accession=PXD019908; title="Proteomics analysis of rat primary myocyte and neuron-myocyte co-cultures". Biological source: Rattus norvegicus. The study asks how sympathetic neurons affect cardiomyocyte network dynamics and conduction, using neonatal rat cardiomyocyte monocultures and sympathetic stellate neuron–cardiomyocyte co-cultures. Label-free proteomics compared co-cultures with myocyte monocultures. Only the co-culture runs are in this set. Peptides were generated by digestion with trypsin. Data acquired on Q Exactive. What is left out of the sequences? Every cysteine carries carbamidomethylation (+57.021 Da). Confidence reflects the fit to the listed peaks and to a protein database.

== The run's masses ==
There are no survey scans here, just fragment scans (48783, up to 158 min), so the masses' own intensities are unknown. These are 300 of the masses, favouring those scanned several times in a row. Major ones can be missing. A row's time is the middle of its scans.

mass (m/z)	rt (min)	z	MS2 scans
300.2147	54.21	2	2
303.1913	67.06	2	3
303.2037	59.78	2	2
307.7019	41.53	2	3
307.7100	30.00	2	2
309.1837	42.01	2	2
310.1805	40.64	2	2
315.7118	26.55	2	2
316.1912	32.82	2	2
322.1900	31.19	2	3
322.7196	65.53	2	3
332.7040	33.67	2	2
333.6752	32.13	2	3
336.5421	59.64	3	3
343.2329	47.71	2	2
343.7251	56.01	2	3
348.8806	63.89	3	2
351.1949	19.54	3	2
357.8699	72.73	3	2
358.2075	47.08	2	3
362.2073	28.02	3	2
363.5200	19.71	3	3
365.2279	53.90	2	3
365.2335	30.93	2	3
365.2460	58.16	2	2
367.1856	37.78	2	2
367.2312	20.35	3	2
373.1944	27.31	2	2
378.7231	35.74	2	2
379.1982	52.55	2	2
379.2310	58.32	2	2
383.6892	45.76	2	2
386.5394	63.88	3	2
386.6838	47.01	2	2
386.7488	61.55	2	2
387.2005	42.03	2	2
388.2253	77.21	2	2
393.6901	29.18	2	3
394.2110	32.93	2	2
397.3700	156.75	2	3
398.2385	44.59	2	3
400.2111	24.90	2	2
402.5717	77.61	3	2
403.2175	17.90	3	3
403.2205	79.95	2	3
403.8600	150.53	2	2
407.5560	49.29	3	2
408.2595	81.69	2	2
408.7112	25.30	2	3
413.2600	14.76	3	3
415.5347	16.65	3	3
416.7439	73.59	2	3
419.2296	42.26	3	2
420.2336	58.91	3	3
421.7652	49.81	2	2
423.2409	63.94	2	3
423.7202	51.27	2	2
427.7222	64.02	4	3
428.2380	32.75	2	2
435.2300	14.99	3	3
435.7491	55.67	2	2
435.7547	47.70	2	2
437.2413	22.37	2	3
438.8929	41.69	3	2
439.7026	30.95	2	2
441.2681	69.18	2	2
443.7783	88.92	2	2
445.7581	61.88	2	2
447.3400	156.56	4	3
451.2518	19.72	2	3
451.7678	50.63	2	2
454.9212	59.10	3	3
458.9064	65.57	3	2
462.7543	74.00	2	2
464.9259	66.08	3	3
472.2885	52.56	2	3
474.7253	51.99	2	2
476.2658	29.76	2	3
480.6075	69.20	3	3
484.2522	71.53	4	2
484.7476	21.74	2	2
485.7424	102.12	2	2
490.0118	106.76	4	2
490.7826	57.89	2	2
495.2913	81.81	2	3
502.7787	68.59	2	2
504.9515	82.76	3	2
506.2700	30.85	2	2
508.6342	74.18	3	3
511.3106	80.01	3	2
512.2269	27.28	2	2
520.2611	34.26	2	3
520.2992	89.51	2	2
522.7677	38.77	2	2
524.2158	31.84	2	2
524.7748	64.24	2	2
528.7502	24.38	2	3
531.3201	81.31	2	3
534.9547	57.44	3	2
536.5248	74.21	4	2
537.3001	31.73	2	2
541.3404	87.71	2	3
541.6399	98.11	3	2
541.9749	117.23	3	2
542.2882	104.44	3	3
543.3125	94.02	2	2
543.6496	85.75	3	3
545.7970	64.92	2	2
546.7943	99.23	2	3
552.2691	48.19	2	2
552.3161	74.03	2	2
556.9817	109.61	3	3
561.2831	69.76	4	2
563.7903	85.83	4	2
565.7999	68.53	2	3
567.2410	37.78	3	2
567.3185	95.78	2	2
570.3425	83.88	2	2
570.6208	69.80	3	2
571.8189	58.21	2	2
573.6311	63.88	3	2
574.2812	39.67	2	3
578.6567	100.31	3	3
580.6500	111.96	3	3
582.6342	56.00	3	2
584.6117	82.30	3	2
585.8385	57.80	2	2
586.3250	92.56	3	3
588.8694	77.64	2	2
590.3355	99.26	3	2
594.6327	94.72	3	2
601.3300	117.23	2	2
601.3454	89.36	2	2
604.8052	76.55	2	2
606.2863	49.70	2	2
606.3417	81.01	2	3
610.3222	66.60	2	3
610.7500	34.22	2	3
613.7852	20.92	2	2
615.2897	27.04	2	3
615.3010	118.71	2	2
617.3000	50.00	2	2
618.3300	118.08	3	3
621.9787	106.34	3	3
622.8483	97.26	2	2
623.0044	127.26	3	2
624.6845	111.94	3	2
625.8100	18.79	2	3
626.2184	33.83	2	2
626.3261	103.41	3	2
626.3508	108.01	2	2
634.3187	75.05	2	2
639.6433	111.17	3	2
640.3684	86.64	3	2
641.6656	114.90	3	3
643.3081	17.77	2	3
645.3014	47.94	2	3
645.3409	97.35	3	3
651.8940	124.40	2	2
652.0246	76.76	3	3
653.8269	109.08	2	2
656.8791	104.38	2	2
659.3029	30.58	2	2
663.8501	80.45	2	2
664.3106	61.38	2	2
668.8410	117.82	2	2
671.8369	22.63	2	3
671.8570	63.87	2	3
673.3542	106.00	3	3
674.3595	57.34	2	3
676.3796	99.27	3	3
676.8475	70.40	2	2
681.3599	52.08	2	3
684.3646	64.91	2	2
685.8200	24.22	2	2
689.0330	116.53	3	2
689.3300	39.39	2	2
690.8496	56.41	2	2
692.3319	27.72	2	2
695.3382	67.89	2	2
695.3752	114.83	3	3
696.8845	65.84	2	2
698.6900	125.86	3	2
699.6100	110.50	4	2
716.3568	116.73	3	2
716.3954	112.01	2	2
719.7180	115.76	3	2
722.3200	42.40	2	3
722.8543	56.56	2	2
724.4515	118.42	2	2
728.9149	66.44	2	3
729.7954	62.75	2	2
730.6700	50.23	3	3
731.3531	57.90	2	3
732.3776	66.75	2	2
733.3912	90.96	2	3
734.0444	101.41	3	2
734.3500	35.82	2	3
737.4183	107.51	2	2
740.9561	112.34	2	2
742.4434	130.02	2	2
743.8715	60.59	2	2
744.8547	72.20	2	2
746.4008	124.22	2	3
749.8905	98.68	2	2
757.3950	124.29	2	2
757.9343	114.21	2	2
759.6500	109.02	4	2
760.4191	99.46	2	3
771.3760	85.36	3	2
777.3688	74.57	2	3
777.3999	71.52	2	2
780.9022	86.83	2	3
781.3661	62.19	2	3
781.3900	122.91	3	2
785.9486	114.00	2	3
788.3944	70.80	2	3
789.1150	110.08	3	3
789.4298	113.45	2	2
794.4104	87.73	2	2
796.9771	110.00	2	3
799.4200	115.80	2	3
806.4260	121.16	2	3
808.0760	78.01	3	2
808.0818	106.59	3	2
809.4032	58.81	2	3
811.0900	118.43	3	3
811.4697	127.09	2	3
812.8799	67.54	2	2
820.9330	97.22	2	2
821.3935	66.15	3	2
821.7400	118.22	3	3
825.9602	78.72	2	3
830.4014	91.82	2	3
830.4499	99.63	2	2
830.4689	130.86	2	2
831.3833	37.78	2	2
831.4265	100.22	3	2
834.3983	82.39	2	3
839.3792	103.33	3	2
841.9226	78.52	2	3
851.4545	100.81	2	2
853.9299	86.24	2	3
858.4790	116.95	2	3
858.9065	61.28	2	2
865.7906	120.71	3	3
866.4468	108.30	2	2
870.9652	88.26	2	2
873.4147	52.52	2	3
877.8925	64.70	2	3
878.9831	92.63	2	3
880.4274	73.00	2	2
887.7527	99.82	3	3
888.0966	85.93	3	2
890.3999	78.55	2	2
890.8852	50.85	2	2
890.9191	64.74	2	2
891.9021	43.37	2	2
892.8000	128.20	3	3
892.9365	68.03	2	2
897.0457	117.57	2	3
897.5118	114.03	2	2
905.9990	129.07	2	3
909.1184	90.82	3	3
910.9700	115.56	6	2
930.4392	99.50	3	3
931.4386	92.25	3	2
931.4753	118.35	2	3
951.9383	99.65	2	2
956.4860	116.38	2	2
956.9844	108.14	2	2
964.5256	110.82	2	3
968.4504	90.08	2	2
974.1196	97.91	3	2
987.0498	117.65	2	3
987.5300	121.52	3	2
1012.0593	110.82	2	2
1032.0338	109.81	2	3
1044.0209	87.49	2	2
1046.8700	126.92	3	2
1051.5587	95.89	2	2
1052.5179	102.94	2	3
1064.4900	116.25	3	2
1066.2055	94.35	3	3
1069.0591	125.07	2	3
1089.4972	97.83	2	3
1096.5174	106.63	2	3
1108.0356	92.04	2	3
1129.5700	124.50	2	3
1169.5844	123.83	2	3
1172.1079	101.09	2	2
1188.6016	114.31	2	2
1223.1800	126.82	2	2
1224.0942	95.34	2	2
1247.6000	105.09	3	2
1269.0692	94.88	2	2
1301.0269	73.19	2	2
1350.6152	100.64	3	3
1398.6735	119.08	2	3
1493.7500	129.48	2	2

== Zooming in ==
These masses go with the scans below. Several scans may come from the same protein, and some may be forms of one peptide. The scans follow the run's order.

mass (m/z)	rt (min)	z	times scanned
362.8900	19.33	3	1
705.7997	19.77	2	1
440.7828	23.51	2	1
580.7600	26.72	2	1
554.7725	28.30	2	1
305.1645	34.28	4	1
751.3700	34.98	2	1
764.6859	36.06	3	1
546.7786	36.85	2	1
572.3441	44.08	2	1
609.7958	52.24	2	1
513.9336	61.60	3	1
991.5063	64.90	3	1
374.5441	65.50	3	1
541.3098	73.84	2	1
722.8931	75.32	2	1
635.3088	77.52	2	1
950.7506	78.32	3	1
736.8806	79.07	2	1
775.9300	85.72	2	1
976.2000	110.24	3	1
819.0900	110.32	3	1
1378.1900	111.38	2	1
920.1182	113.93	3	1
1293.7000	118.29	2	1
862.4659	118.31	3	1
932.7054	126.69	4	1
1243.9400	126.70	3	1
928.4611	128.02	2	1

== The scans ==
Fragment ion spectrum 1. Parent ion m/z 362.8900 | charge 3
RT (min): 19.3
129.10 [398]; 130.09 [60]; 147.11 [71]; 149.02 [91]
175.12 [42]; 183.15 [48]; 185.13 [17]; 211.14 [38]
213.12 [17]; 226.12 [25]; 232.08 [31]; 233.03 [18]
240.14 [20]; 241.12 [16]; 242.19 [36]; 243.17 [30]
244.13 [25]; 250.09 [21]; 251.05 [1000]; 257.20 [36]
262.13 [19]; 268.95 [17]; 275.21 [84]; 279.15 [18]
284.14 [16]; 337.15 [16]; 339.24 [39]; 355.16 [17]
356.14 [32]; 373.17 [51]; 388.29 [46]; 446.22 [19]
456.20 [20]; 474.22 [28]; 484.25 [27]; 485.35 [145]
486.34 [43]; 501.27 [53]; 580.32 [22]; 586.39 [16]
Best match: unidentified

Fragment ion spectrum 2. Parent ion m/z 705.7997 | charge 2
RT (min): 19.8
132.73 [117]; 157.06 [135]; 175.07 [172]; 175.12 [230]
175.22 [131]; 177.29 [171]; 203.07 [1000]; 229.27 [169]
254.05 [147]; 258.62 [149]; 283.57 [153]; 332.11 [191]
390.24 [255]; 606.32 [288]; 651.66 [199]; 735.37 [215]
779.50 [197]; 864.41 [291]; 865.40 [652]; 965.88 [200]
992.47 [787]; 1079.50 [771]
Best match: SDESGAEETDKSR
How sure: almost certain
Protein: THO complex subunit 2 (Thoc2, A0A0G2K8V3)
Matched peaks:
- y1, 175.12
- y3, 390.24
- y5, 606.32
- y6, 735.37
- y7, 864.41
- y9, 992.47
- y10, 1079.50
- b2, 203.07
- b3, 332.11
- a2, 175.07

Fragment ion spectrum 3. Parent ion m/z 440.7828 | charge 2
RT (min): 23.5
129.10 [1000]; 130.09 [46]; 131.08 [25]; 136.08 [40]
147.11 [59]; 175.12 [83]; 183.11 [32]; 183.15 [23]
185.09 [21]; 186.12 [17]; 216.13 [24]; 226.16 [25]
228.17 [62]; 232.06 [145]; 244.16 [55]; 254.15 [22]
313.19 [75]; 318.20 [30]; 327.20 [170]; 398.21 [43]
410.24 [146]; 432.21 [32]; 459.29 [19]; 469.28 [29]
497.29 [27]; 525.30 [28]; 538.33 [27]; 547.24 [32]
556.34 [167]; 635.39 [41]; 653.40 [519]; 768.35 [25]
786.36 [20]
Best match: VKPPSKPK
How sure: almost certain
Protein: Procollagen C-endopeptidase enhancer 1 (Pcolce, O08628)
Matched peaks:
- y1, 147.11
- y2, 244.16
- y4, 459.29
- y5, 556.34
- y6, 653.40
- y6++, 327.20
- b2, 228.17
- y1-H2O, 129.10
- y1-NH3, 130.09
- y2-H2O, 226.16
- y5-H2O, 538.33
- y6-H2O, 635.39
- y6-H2O++, 318.20
- PSK internal, 313.19
- KPPS internal, 410.24

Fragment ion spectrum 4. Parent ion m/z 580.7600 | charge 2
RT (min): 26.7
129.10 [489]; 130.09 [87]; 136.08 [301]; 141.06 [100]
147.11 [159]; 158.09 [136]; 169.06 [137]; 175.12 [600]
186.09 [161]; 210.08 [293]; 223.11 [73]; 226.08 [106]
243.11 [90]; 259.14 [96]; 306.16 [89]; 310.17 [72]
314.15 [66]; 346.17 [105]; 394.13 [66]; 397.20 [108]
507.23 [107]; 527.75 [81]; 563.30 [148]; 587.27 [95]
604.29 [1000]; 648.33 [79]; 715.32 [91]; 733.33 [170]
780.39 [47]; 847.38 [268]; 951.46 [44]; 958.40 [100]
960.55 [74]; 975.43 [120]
Best match: no peptide assigned

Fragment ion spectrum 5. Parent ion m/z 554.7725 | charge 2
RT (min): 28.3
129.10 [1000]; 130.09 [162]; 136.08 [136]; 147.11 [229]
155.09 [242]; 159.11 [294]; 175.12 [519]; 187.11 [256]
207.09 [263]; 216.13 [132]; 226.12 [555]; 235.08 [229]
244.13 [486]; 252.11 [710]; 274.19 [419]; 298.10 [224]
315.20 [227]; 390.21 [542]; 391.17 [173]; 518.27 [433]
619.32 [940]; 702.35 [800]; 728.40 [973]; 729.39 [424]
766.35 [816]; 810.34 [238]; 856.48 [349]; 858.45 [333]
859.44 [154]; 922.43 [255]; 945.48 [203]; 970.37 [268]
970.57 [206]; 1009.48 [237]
Best match: VSGVM[Oxidation]TQGASR
How sure: almost certain
Protein: Lactadherin (Mfge8, P70490)
Matched peaks:
- y1, 175.12
- y4, 390.21
- y5, 518.27
- y6, 619.32
- y7, 766.35
- y9, 922.43
- y10, 1009.48
- b2, 187.11
- b3, 244.13
- y7-CH4SO, 702.35
- y10-CH4SO, 945.48
- b3-H2O, 226.12
- a2, 159.11
- a3, 216.13

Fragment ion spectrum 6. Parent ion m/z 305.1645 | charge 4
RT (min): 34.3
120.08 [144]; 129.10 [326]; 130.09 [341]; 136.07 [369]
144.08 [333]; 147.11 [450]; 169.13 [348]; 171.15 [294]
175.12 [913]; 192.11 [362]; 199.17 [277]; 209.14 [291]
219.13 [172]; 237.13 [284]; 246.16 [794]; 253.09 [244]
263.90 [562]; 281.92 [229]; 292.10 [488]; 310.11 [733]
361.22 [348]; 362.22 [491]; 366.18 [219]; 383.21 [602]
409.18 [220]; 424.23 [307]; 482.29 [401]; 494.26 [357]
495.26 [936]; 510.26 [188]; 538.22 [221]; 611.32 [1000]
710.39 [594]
Best match: VVGDHVEVHAR
How sure: almost certain
Protein: Heat shock protein beta-6 (Hspb6, P97541)
Matched peaks:
- y1, 175.12
- y2, 246.16
- y3, 383.21
- y3++, 192.11
- y4, 482.29
- y5, 611.32
- y6, 710.39
- y7++, 424.23
- y9++, 510.26
- y3-NH3, 366.18
- a2, 171.15
- HV-CO internal, 209.14
- HV internal, 237.13
- DH internal, 253.09
- GDH internal, 310.11
- VGDH internal, 409.18

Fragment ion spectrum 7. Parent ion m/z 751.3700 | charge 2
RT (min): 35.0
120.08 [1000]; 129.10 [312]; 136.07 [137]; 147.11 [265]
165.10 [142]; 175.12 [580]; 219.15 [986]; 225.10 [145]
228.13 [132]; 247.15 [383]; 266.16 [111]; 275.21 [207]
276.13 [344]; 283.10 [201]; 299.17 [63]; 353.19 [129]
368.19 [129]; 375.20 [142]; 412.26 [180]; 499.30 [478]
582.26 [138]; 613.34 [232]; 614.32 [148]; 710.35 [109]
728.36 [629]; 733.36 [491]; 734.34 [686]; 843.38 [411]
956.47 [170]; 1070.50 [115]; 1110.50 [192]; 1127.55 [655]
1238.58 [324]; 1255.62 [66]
Best match: VFQGNLDN[Deamidated]NSHKK
How sure: more likely than not
Alternatives: VFQGNLDNN[Deamidated]SHKK, less likely
Protein: Lactadherin (Mfge8, P70490)
Matched peaks (first sequence):
- y1, 147.11
- y2, 275.21
- y3, 412.26
- y4, 499.30
- y5, 613.34
- y6, 728.36
- y7, 843.38
- y8, 956.47
- y9, 1070.50
- y10, 1127.55
- y11, 1255.62
- b2, 247.15
- b3, 375.20
- y1-H2O, 129.10
- y6-H2O, 710.35
- y10-NH3, 1110.50
- y11-NH3, 1238.58
- a2, 219.15
- SH internal, 225.10
- NL internal, 228.13
- HK internal, 266.16
- FQ internal, 276.13
- SHK internal, 353.19
- imm(F), 120.08

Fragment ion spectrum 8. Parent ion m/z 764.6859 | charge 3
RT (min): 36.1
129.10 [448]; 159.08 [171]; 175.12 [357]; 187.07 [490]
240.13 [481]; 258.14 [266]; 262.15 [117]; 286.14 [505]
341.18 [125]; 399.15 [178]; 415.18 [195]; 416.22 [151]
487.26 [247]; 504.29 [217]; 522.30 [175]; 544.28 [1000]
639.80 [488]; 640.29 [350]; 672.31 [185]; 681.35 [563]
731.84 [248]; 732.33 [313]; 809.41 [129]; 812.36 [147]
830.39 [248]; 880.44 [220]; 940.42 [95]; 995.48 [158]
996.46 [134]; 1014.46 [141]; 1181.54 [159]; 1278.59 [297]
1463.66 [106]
Best match: DAVEKESAPSPGEDAQHGPQSR
How sure: almost certain
Protein: Procollagen C-endopeptidase enhancer 1 (Pcolce, O08628)
Matched peaks:
- y1, 175.12
- y2, 262.15
- y4, 487.26
- y5, 544.28
- y6, 681.35
- y6++, 341.18
- y7, 809.41
- y8, 880.44
- y9, 995.48
- y11, 1181.54
- y12, 1278.59
- y12++, 639.80
- y14++, 731.84
- b2, 187.07
- b3, 286.14
- b4, 415.18
- b6, 672.31
- b8, 830.39
- b10, 1014.46
- b10-H2O, 996.46
- b13-H2O++, 640.29
- a2, 159.08
- a3, 258.14
- KESA internal, 416.22

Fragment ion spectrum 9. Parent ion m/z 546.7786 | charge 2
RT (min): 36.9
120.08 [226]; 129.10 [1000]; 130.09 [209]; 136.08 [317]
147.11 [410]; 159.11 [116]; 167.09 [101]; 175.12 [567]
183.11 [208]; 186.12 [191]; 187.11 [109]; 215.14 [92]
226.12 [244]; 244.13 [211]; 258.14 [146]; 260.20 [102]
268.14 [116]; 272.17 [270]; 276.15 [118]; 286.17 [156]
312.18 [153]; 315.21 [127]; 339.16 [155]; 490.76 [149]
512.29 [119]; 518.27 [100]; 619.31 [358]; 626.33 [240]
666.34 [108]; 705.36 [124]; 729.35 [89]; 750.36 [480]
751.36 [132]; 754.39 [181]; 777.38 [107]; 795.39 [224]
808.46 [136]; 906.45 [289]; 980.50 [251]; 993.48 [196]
Relative to scan 5, this peptide measures about 15.99 Da lighter. Shared peaks include scan 5's b2, b3, y1, y5 and y6. Shifted by that mass: that scan's y7 to 750.36, y9 to 906.45, y10 to 993.48.
Best match: VSGVMTQGASR
How sure: highly likely
Protein: Lactadherin (Mfge8, P70490)
Matched peaks:
- y1, 175.12
- y5, 518.27
- y6, 619.31
- y7, 750.36
- y9, 906.45
- y10, 993.48
- b2, 187.11
- b3, 244.13
- b3-H2O, 226.12
- a2, 159.11

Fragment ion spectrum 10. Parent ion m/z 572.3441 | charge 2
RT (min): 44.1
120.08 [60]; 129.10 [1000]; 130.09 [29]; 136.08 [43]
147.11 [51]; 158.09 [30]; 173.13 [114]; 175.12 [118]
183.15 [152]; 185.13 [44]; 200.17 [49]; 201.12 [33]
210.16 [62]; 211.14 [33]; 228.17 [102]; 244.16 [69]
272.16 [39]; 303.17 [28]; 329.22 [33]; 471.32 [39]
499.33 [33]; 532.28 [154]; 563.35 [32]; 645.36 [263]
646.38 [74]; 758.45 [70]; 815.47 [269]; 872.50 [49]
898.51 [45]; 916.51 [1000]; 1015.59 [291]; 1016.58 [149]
Best match: KVTGIITQGAR
How sure: almost certain
Protein: Lactadherin (Mfge8, P70490)
Matched peaks:
- y1, 175.12
- y3, 303.17
- y5, 532.28
- y6, 645.36
- y7, 758.45
- y8, 815.47
- y9, 916.51
- y10, 1015.59
- b2, 228.17
- b3, 329.22
- b5, 499.33
- y1-NH3, 158.09
- y9-H2O, 898.51
- b2-H2O, 210.16
- b2-NH3, 211.14
- a2, 200.17
- a5, 471.32
- p-H2O++, 563.35
- VT-CO internal, 173.13
- VT internal, 201.12

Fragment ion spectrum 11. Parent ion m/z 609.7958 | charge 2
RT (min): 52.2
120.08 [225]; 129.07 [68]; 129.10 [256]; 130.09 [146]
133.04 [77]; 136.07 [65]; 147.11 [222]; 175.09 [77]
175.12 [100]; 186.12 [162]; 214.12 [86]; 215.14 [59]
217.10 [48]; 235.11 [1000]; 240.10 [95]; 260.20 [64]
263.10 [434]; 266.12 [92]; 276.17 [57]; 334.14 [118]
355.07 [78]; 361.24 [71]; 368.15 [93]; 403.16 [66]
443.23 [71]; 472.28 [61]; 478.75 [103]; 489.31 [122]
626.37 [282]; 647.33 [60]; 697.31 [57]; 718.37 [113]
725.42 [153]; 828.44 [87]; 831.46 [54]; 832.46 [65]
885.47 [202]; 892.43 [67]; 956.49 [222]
Best match: DFACVHQTLK
How sure: almost certain
Protein: Plasma protease C1 inhibitor (Serping1, Q6P734)
Matched peaks:
- y1, 147.11
- y2, 260.20
- y3, 361.24
- y4, 489.31
- y5, 626.37
- y6, 725.42
- y7, 885.47
- y7++, 443.23
- y8, 956.49
- y8++, 478.75
- b2, 263.10
- b3, 334.14
- y1-H2O, 129.10
- y1-NH3, 130.09
- y4-NH3, 472.28
- a2, 235.11
- TL internal, 215.14
- HQ internal, 266.12
- imm(F), 120.08
- imm(C(cam)), 133.04

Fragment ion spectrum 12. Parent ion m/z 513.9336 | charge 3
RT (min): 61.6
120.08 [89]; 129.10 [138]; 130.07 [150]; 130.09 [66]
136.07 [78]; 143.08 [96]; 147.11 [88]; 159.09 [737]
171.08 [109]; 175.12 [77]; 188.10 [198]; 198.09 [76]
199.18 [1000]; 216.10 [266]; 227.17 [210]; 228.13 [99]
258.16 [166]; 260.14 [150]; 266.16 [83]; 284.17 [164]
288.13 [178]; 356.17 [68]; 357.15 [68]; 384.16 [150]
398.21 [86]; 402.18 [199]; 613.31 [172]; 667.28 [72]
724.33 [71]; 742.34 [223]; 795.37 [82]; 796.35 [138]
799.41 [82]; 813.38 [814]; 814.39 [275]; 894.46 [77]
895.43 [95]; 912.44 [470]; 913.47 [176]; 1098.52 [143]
Best match: LINTWVAENTNHK
How sure: almost certain
Protein: Plasma protease C1 inhibitor (Serping1, Q6P734)
Matched peaks:
- y1, 147.11
- y2, 284.17
- y3, 398.21
- y5, 613.31
- y6, 742.34
- y7, 813.38
- y8, 912.44
- y9, 1098.52
- b2, 227.17
- y1-H2O, 129.10
- y1-NH3, 130.09
- y2-H2O, 266.16
- y6-H2O, 724.33
- y7-H2O, 795.37
- y7-NH3, 796.35
- y8-NH3, 895.43
- a2, 199.18
- NT-CO internal, 188.10
- NT-H2O internal, 198.09
- NT internal, 216.10
- IN internal, 228.13
- TW-CO internal, 260.14
- TW internal, 288.13
- NTW-H2O internal, 384.16
- NTW internal, 402.18
- imm(W), 159.09

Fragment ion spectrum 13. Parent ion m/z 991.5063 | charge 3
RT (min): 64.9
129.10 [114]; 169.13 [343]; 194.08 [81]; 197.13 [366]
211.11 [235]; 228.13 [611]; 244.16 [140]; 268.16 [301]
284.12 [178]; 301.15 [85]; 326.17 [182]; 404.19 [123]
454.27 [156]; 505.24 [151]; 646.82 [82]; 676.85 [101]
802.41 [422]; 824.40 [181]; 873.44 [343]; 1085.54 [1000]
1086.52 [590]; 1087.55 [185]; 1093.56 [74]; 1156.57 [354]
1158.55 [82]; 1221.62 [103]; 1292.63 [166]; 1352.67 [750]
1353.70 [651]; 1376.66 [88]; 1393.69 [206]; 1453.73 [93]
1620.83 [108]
Best match: VQPVEKPEGSPATQATPVAPDAPSITCPK
How sure: highly likely
Protein: Procollagen C-endopeptidase enhancer 1 (Pcolce, O08628)
Matched peaks:
- y2, 244.16
- y3, 404.19
- y4, 505.24
- y7, 802.41
- y8, 873.44
- y10, 1085.54
- y11, 1156.57
- y13, 1352.67
- y13++, 676.85
- y14, 1453.73
- b2, 228.13
- b16, 1620.83
- y1-H2O, 129.10
- y5-NH3++, 301.15
- b2-NH3, 211.11
- PV-CO internal, 169.13
- PV internal, 197.13
- PVA internal, 268.16
- PEG internal, 284.12
- PVE internal, 326.17

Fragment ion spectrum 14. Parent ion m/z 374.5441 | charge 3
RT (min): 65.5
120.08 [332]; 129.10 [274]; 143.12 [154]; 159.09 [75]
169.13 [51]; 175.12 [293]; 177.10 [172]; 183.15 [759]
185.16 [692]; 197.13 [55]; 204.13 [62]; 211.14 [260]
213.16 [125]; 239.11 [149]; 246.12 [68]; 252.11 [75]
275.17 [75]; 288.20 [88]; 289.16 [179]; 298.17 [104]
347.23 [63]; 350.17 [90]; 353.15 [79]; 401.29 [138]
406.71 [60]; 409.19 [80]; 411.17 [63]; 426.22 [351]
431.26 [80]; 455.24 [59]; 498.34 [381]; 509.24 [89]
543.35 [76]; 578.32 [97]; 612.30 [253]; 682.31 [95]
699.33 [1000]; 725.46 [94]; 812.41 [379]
Best match: VLPLSWHNR
How sure: almost certain
Protein: Lactadherin (Mfge8, P70490)
Matched peaks:
- y1, 175.12
- y2, 289.16
- y3, 426.22
- y4, 612.30
- y5, 699.33
- y5++, 350.17
- y6, 812.41
- y6++, 406.71
- y7++, 455.24
- b2, 213.16
- y3-NH3, 409.19
- y5-NH3, 682.31
- a2, 185.16
- LP-CO internal, 183.15
- LP internal, 211.14
- HN internal, 252.11
- PLS internal, 298.17
- SWH internal, 411.17
- imm(W), 159.09

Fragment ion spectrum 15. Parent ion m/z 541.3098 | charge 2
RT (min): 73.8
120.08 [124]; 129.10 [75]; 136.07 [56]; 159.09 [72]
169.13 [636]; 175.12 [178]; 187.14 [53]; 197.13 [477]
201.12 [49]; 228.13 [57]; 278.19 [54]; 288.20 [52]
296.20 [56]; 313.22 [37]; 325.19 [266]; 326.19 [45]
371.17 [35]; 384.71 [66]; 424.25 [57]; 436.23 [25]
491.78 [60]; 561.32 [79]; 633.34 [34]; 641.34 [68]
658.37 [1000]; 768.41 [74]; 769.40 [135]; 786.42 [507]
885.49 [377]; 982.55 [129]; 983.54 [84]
Best match: VPVQPSWLR
How sure: almost certain
Protein: Heat shock protein beta-6 (Hspb6, P97541)
Matched peaks:
- y1, 175.12
- y2, 288.20
- y4, 561.32
- y5, 658.37
- y6, 786.42
- y7, 885.49
- y8, 982.55
- y8++, 491.78
- b2, 197.13
- b3, 296.20
- b4, 424.25
- y5-NH3, 641.34
- y6-H2O, 768.41
- y6-NH3, 769.40
- y6-H2O++, 384.71
- b3-H2O, 278.19
- a2, 169.13
- VQ internal, 228.13
- PVQ internal, 325.19
- imm(W), 159.09

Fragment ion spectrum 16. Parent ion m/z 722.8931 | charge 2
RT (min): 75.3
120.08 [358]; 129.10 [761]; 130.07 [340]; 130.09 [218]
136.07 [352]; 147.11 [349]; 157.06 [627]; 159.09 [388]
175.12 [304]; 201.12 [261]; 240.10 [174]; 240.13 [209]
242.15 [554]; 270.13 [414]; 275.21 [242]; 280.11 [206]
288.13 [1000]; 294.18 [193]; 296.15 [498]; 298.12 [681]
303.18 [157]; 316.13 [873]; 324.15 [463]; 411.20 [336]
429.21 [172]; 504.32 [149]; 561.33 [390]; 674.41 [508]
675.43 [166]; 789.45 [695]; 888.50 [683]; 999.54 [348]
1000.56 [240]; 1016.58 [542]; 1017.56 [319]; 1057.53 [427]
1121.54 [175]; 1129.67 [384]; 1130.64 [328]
Best match: EWLQVDLGTQKK
How sure: almost certain
Protein: Lactadherin (Mfge8, P70490)
Matched peaks:
- y1, 147.11
- y2, 275.21
- y4, 504.32
- y5, 561.33
- y6, 674.41
- y7, 789.45
- y8, 888.50
- y9, 1016.58
- y10, 1129.67
- b2, 316.13
- b3, 429.21
- y1-H2O, 129.10
- y1-NH3, 130.09
- y9-NH3, 999.54
- b2-H2O, 298.12
- b3-H2O, 411.20
- a2, 288.13
- LQ internal, 242.15
- imm(W), 159.09

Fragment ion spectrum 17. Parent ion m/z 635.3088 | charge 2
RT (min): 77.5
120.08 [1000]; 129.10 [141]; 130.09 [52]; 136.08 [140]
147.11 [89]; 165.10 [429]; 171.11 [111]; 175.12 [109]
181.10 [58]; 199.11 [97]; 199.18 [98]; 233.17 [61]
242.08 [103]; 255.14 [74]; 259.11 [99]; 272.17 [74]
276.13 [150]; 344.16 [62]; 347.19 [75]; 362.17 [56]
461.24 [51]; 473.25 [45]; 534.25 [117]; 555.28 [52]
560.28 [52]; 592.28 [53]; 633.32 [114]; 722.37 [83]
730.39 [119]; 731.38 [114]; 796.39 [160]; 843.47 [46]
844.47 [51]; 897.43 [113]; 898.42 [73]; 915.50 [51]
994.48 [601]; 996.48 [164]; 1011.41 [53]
Best match: FQPTYVMMPR
How sure: almost certain
Protein: Plasma protease C1 inhibitor (Serping1, Q6P734)
Matched peaks:
- y1, 175.12
- y2, 272.17
- y4, 534.25
- y5, 633.32
- y6, 796.39
- y7, 897.43
- y8, 994.48
- b2, 276.13
- y2-NH3, 255.14
- b2-NH3, 259.11
- PT-CO internal, 171.11
- PT-H2O internal, 181.10
- PT internal, 199.11
- PTY-H2O internal, 344.16
- PTY internal, 362.17
- PTYV internal, 461.24
- PTYVM internal, 592.28
- imm(F), 120.08
- imm(Y), 136.08

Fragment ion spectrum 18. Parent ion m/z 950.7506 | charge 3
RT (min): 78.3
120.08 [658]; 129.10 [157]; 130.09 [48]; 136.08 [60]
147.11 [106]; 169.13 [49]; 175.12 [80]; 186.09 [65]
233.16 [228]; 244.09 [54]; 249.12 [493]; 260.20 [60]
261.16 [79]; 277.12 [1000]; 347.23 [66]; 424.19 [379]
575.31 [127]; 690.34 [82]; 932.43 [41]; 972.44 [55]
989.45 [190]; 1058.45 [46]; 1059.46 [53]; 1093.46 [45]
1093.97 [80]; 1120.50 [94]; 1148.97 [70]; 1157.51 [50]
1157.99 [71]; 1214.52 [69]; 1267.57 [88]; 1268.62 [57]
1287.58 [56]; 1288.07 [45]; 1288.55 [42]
Best match: FEFIQDESGTGDKEFMGNQDNNSLK
How sure: almost certain
Protein: Lactadherin (Mfge8, P70490)
Matched peaks:
- y1, 147.11
- y2, 260.20
- y3, 347.23
- y5, 575.31
- y6, 690.34
- y8, 932.43
- y9, 989.45
- y10, 1120.50
- y11, 1267.57
- y20++, 1093.46
- y21++, 1157.51
- y23++, 1287.58
- b2, 277.12
- b3, 424.19
- y1-H2O, 129.10
- y1-NH3, 130.09
- y9-NH3, 972.44
- y21-NH3++, 1148.97
- a2, 249.12
- FI-CO internal, 233.16
- QD internal, 244.09
- FI internal, 261.16
- imm(F), 120.08
- y20++ isotope, 1093.97

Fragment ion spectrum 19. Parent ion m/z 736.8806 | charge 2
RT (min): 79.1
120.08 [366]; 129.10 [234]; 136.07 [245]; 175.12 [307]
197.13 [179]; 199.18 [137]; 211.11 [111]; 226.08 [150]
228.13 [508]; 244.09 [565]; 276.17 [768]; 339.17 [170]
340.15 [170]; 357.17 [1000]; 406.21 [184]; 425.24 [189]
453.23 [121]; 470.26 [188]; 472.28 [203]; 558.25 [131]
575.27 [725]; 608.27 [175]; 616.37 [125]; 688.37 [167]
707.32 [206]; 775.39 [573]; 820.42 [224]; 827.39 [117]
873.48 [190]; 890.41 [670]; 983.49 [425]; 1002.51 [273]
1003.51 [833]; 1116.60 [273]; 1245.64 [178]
Best match: INELLDSLPSDTR
How sure: almost certain
Protein: Plasma protease C1 inhibitor (Serping1, Q6P734)
Matched peaks:
- y1, 175.12
- y2, 276.17
- y5, 575.27
- y6, 688.37
- y7, 775.39
- y8, 890.41
- y9, 1003.51
- y10, 1116.60
- y11, 1245.64
- b2, 228.13
- b3, 357.17
- b4, 470.26
- y5-NH3, 558.25
- b2-NH3, 211.11
- b3-H2O, 339.17
- b3-NH3, 340.15
- b4-NH3, 453.23
- NE-H2O internal, 226.08
- NE internal, 244.09

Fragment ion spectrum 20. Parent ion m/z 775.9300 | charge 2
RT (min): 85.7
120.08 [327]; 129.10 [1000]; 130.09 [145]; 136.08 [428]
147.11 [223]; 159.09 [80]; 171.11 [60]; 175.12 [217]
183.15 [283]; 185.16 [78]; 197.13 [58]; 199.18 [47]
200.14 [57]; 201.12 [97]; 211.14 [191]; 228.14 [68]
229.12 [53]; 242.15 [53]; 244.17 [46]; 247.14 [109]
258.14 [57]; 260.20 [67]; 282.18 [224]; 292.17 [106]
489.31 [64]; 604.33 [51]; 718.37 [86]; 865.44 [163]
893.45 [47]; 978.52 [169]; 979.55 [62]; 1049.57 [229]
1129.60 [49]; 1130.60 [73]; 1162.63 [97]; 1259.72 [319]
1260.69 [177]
Best match: KYPLALFNDQTLK
How sure: almost certain
Protein: Plasma protease C1 inhibitor (Serping1, Q6P734)
Matched peaks:
- y1, 147.11
- y2, 260.20
- y4, 489.31
- y5, 604.33
- y6, 718.37
- y7, 865.44
- y8, 978.52
- y9, 1049.57
- y10, 1162.63
- y11, 1259.72
- b2, 292.17
- y1-H2O, 129.10
- y1-NH3, 130.09
- PL-CO internal, 183.15
- PL internal, 211.14
- PLA internal, 282.18
- imm(F), 120.08
- imm(Y), 136.08

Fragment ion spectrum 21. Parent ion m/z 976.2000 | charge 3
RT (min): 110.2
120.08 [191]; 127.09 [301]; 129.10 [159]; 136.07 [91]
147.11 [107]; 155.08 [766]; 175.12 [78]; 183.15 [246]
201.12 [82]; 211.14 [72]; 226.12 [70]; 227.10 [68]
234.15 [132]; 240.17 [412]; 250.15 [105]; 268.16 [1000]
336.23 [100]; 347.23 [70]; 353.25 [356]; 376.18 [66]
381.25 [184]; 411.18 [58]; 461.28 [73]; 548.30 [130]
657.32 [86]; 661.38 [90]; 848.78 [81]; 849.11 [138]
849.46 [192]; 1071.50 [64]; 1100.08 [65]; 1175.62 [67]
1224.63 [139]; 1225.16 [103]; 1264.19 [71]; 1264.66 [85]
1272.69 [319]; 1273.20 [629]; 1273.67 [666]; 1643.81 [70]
Best match: GPILPPESFVVLYRPNQDQILSNLSK at M+2
How sure: highly likely
Protein: Procollagen C-endopeptidase enhancer 1 (Pcolce, O08628)
Matched peaks:
- y1, 147.11
- y2, 234.15
- y3, 347.23
- y4, 461.28
- y5, 548.30
- y6, 661.38
- y20++, 1175.62
- y22++, 1272.69
- b2, 155.08
- b3, 268.16
- b4, 381.25
- y1-H2O, 129.10
- b3-H2O, 250.15
- a2, 127.09
- a3, 240.17
- a4, 353.25
- PI-CO internal, 183.15
- LS internal, 201.12
- PI internal, 211.14
- PE internal, 227.10
- PPES internal, 411.18
- PPESFV internal, 657.32
- imm(F), 120.08
- imm(Y), 136.07
- y22++ isotope, 1273.20

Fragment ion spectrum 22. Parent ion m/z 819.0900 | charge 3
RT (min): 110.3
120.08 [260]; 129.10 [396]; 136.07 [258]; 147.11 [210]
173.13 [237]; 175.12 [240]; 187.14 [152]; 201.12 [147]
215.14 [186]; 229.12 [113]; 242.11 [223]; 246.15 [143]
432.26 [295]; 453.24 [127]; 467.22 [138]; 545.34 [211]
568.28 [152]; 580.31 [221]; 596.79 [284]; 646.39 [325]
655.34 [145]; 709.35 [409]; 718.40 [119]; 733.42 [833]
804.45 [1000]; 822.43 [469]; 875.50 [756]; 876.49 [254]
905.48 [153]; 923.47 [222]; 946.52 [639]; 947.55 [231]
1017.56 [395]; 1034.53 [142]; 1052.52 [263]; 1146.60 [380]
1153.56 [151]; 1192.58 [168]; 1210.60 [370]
Best match: HETVLELTETGVEAAAASTISVAR
How sure: almost certain
Protein: Plasma protease C1 inhibitor (Serping1, Q6P734)
Matched peaks:
- y1, 175.12
- y2, 246.15
- y4, 432.26
- y5, 545.34
- y6, 646.39
- y7, 733.42
- y8, 804.45
- y9, 875.50
- y10, 946.52
- y11, 1017.56
- y12, 1146.60
- b4, 467.22
- b5, 580.31
- b6, 709.35
- b7, 822.43
- b8, 923.47
- b9, 1052.52
- b10, 1153.56
- b11, 1210.60
- b12++, 655.34
- b8-H2O, 905.48
- b8-H2O++, 453.24
- b9-H2O, 1034.53
- b10-H2O++, 568.28
- b11-H2O, 1192.58
- b11-H2O++, 596.79
- TV-CO internal, 173.13
- LT-CO internal, 187.14
- TV internal, 201.12
- LT internal, 215.14
- VE internal, 229.12

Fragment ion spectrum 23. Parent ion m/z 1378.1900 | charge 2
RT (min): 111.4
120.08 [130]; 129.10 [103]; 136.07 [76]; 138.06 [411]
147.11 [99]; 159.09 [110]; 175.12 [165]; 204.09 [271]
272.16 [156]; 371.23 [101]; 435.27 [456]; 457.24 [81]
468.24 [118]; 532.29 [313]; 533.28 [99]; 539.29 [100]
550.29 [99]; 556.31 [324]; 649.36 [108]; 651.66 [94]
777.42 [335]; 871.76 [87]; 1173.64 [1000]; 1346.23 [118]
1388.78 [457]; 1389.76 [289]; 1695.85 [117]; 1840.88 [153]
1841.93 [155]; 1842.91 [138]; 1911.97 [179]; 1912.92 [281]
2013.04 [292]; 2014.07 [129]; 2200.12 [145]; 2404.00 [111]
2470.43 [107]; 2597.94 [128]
Best match: TGIVNAWTASSYDSKPWIQVDFLR at M+1
How sure: highly likely
Protein: Lactadherin (Mfge8, P70490)
Matched peaks:
- y1, 175.12
- y3, 435.27
- y4, 550.29
- y5, 649.36
- y6, 777.42
- y9, 1173.64
- y11, 1388.78
- y16, 1911.97
- b3, 272.16
- b4, 371.23
- b6, 556.31
- y4-H2O, 532.29
- b5-NH3, 468.24
- imm(F), 120.08
- imm(Y), 136.07
- imm(W), 159.09

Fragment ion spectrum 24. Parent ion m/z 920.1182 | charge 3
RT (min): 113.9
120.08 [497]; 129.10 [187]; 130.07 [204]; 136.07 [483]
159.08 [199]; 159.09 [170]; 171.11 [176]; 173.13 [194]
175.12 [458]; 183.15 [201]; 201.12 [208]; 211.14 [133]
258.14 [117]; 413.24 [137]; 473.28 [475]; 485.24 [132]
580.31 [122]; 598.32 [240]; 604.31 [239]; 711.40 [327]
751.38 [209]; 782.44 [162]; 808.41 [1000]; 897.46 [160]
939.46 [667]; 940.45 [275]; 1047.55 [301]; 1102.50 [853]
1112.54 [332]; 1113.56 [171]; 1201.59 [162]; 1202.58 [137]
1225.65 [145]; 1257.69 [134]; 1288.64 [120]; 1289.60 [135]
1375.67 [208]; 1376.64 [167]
Best match: LGLEGGAIADSQISASSVYMGFMGLQR
How sure: almost certain
Protein: Lactadherin (Mfge8, P70490)
Matched peaks:
- y1, 175.12
- y4, 473.28
- y5, 604.31
- y6, 751.38
- y7, 808.41
- y8, 939.46
- y9, 1102.50
- y10, 1201.59
- y11, 1288.64
- y12, 1375.67
- b2, 171.11
- b4, 413.24
- b7, 598.32
- b8, 711.40
- b9, 782.44
- b10, 897.46
- b12, 1112.54
- b13, 1225.65
- b7-H2O, 580.31
- SA internal, 159.08
- IS-CO internal, 173.13
- IS internal, 201.12
- imm(F), 120.08
- imm(Y), 136.07

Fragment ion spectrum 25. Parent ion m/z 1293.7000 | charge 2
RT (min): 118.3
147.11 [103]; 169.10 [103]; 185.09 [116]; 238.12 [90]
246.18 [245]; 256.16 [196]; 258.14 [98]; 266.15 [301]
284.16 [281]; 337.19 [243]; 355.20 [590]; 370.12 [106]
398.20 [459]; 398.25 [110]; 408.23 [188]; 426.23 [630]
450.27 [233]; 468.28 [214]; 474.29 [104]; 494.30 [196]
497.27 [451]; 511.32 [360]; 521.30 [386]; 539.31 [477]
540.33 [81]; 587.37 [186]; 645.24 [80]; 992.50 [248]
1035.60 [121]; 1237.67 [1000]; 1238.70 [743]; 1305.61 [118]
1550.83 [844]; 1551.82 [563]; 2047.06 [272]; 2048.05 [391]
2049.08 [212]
Best match: APSVALPTAQVPTDPGYFSVLLDVK at M+1
How sure: highly likely
Protein: Heat shock protein beta-6 (Hspb6, P97541)
Matched peaks:
- y1, 147.11
- y2, 246.18
- y4, 474.29
- y5, 587.37
- y11, 1237.67
- y14, 1550.83
- y19, 2047.06
- b2, 169.10
- b4, 355.20
- b5, 426.23
- b6, 539.31
- b11, 1035.60
- b3-H2O, 238.12
- b4-H2O, 337.19
- b5-H2O, 408.23
- b6-H2O, 521.30
- a6, 511.32
- PS internal, 185.09
- SVA internal, 258.14
- PSV-H2O internal, 266.15
- PSV internal, 284.16
- PTAQ internal, 398.20
- PSVAL internal, 468.28
- PTAQV internal, 497.27
- y19 isotope, 2048.05

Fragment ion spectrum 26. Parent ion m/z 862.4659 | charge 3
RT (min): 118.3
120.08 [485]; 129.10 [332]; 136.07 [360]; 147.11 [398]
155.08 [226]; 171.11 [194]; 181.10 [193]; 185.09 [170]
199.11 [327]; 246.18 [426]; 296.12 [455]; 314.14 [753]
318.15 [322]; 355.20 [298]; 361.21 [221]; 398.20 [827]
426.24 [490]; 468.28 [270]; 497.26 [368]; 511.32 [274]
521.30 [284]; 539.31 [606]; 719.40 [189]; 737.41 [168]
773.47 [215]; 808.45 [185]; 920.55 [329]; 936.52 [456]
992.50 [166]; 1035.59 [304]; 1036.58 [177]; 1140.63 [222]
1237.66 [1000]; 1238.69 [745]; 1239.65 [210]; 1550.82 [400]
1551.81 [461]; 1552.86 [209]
Best match: APSVALPTAQVPTDPGYFSVLLDVK
How sure: almost certain
Protein: Heat shock protein beta-6 (Hspb6, P97541)
Matched peaks:
- y1, 147.11
- y2, 246.18
- y3, 361.21
- y7, 773.47
- y8, 920.55
- y10, 1140.63
- y11, 1237.66
- y14, 1550.82
- b4, 355.20
- b5, 426.24
- b6, 539.31
- b8, 737.41
- b9, 808.45
- b10, 936.52
- b11, 1035.59
- y1-H2O, 129.10
- b6-H2O, 521.30
- b8-H2O, 719.40
- a6, 511.32
- PG internal, 155.08
- VA internal, 171.11
- PT-H2O internal, 181.10
- PS internal, 185.09
- PT internal, 199.11
- PTD-H2O internal, 296.12
- PTD internal, 314.14
- PGY internal, 318.15
- PTAQ internal, 398.20
- PSVAL internal, 468.28
- imm(F), 120.08
- imm(Y), 136.07
- y14 isotope, 1551.81

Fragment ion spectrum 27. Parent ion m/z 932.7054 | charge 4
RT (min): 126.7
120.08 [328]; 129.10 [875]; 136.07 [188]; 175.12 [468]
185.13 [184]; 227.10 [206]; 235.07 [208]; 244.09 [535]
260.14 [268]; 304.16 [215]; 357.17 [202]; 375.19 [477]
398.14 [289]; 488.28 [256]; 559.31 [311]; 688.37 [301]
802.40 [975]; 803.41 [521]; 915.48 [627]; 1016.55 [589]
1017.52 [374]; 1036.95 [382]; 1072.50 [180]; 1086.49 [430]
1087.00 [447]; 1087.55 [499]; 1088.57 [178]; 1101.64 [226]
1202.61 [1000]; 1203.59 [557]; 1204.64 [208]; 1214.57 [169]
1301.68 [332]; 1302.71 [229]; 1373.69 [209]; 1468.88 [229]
Best match: MKPEFESAAEVLHGDAESSGVLAAVDATINEALAER
How sure: highly likely
Protein: Protein disulfide-isomerase A5 (Pdia5, Q5I0H9)
Matched peaks:
- y1, 175.12
- y2, 304.16
- y3, 375.19
- y4, 488.28
- y5, 559.31
- y6, 688.37
- y7, 802.40
- y8, 915.48
- y9, 1016.55
- y10, 1087.55
- y11, 1202.61
- y12, 1301.68
- b2, 260.14
- b20++, 1036.95
- b21++, 1086.49
- LA internal, 185.13
- PE internal, 227.10
- NE internal, 244.09
- INE internal, 357.17
- imm(F), 120.08

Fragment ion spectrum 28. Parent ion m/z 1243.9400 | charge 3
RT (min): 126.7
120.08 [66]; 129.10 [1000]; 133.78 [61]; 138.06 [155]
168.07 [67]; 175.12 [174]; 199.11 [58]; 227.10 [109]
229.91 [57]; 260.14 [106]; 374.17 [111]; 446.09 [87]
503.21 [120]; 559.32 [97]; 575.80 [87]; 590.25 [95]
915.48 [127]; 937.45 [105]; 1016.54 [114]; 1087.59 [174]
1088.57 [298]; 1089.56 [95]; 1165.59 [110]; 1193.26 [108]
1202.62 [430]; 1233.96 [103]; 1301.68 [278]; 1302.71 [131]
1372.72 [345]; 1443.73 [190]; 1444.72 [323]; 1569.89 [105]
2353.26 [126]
Best match: MKPEFESAAEVLHGDAESSGVLAAVDATINEALAER at M+2
How sure: highly likely
Protein: Protein disulfide-isomerase A5 (Pdia5, Q5I0H9)
Matched peaks:
- y1, 175.12
- y5, 559.32
- y8, 915.48
- y9, 1016.54
- y10, 1087.59
- y11, 1202.62
- y12, 1301.68
- y13, 1372.72
- y14, 1443.73
- b2, 260.14
- PEF internal, 374.17
- PEFE internal, 503.21
- PEFES internal, 590.25
- imm(F), 120.08

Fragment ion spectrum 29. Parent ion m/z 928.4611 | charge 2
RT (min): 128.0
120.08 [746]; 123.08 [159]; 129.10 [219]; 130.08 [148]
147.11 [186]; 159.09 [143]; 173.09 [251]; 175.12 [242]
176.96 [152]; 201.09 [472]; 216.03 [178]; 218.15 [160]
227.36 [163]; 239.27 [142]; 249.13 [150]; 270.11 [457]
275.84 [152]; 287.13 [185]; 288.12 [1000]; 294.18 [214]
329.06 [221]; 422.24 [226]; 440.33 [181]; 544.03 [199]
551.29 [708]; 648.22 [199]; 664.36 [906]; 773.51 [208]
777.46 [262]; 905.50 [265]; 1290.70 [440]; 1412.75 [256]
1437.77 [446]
Best match: AESMFTNAVQILEQFK
How sure: almost certain
Protein: GPI ethanolamine phosphate transferase 1 (Pign, A6JST6)
Matched peaks:
- y1, 147.11
- y2, 294.18
- y3, 422.24
- y4, 551.29
- y5, 664.36
- y6, 777.46
- y7, 905.50
- y11, 1290.70
- y12, 1437.77
- b2, 201.09
- b3, 288.12
- y1-H2O, 129.10
- y1-NH3, 130.08
- b3-H2O, 270.11
- a2, 173.09
- TNA internal, 287.13
- imm(F), 120.08

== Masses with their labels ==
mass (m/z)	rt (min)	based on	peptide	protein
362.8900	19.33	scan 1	unknown	-
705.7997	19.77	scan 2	SDESGAEETDKSR	Thoc2
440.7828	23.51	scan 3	VKPPSKPK	Pcolce
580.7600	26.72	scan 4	unknown	-
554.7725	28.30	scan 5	VSGVM[Oxidation]TQGASR	Mfge8
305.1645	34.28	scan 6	VVGDHVEVHAR	Hspb6
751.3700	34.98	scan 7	VFQGNLDN[Deamidated]NSHKK (site uncertain)	Mfge8
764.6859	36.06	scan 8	DAVEKESAPSPGEDAQHGPQSR	Pcolce
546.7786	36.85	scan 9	VSGVMTQGASR	Mfge8
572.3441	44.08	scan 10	KVTGIITQGAR	Mfge8
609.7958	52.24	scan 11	DFACVHQTLK	Serping1
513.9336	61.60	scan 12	LINTWVAENTNHK	Serping1
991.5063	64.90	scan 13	VQPVEKPEGSPATQATPVAPDAPSITCPK	Pcolce
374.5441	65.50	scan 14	VLPLSWHNR	Mfge8
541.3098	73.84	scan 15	VPVQPSWLR	Hspb6
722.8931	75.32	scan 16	EWLQVDLGTQKK	Mfge8
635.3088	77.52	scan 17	FQPTYVMMPR	Serping1
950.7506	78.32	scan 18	FEFIQDESGTGDKEFMGNQDNNSLK	Mfge8
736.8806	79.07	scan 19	INELLDSLPSDTR	Serping1
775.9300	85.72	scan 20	KYPLALFNDQTLK	Serping1
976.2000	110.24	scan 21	GPILPPESFVVLYRPNQDQILSNLSK at M+2	Pcolce
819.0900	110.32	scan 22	HETVLELTETGVEAAAASTISVAR	Serping1
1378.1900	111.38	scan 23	TGIVNAWTASSYDSKPWIQVDFLR at M+1	Mfge8
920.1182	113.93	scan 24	LGLEGGAIADSQISASSVYMGFMGLQR	Mfge8
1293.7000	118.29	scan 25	APSVALPTAQVPTDPGYFSVLLDVK at M+1	Hspb6
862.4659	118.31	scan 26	APSVALPTAQVPTDPGYFSVLLDVK	Hspb6
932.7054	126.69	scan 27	MKPEFESAAEVLHGDAESSGVLAAVDATINEALAER	Pdia5
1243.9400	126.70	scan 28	MKPEFESAAEVLHGDAESSGVLAAVDATINEALAER at M+2	Pdia5
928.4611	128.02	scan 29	AESMFTNAVQILEQFK	Pign

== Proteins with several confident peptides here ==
- Scans 3, 8, 13 and 21: 4 peptides of Procollagen C-endopeptidase enhancer 1 (Pcolce, O08628). These scans cover residues 275-296, 307-343 and 432-457 of its 468 residues.
- Scans 5, 7, 9, 10, 14, 16, 18, 23 and 24: 8 peptides of Lactadherin (Mfge8, P70490). These scans cover residues 115-141, 152-175, 179-189, 210-234, 329-350, 383-395 and 409-417 of its 427 residues.
- Scans 6, 15, 25 and 26: 3 peptides of Heat shock protein beta-6 (Hspb6, P97541). These scans cover residues 5-13, 57-81 and 92-102 of its 162 residues.
- Scans 11, 12, 17, 19, 20 and 22: 6 peptides of Plasma protease C1 inhibitor (Serping1, Q6P734). These scans cover residues 207-216, 266-291, 333-345, 395-404 and 447-470 of its 504 residues.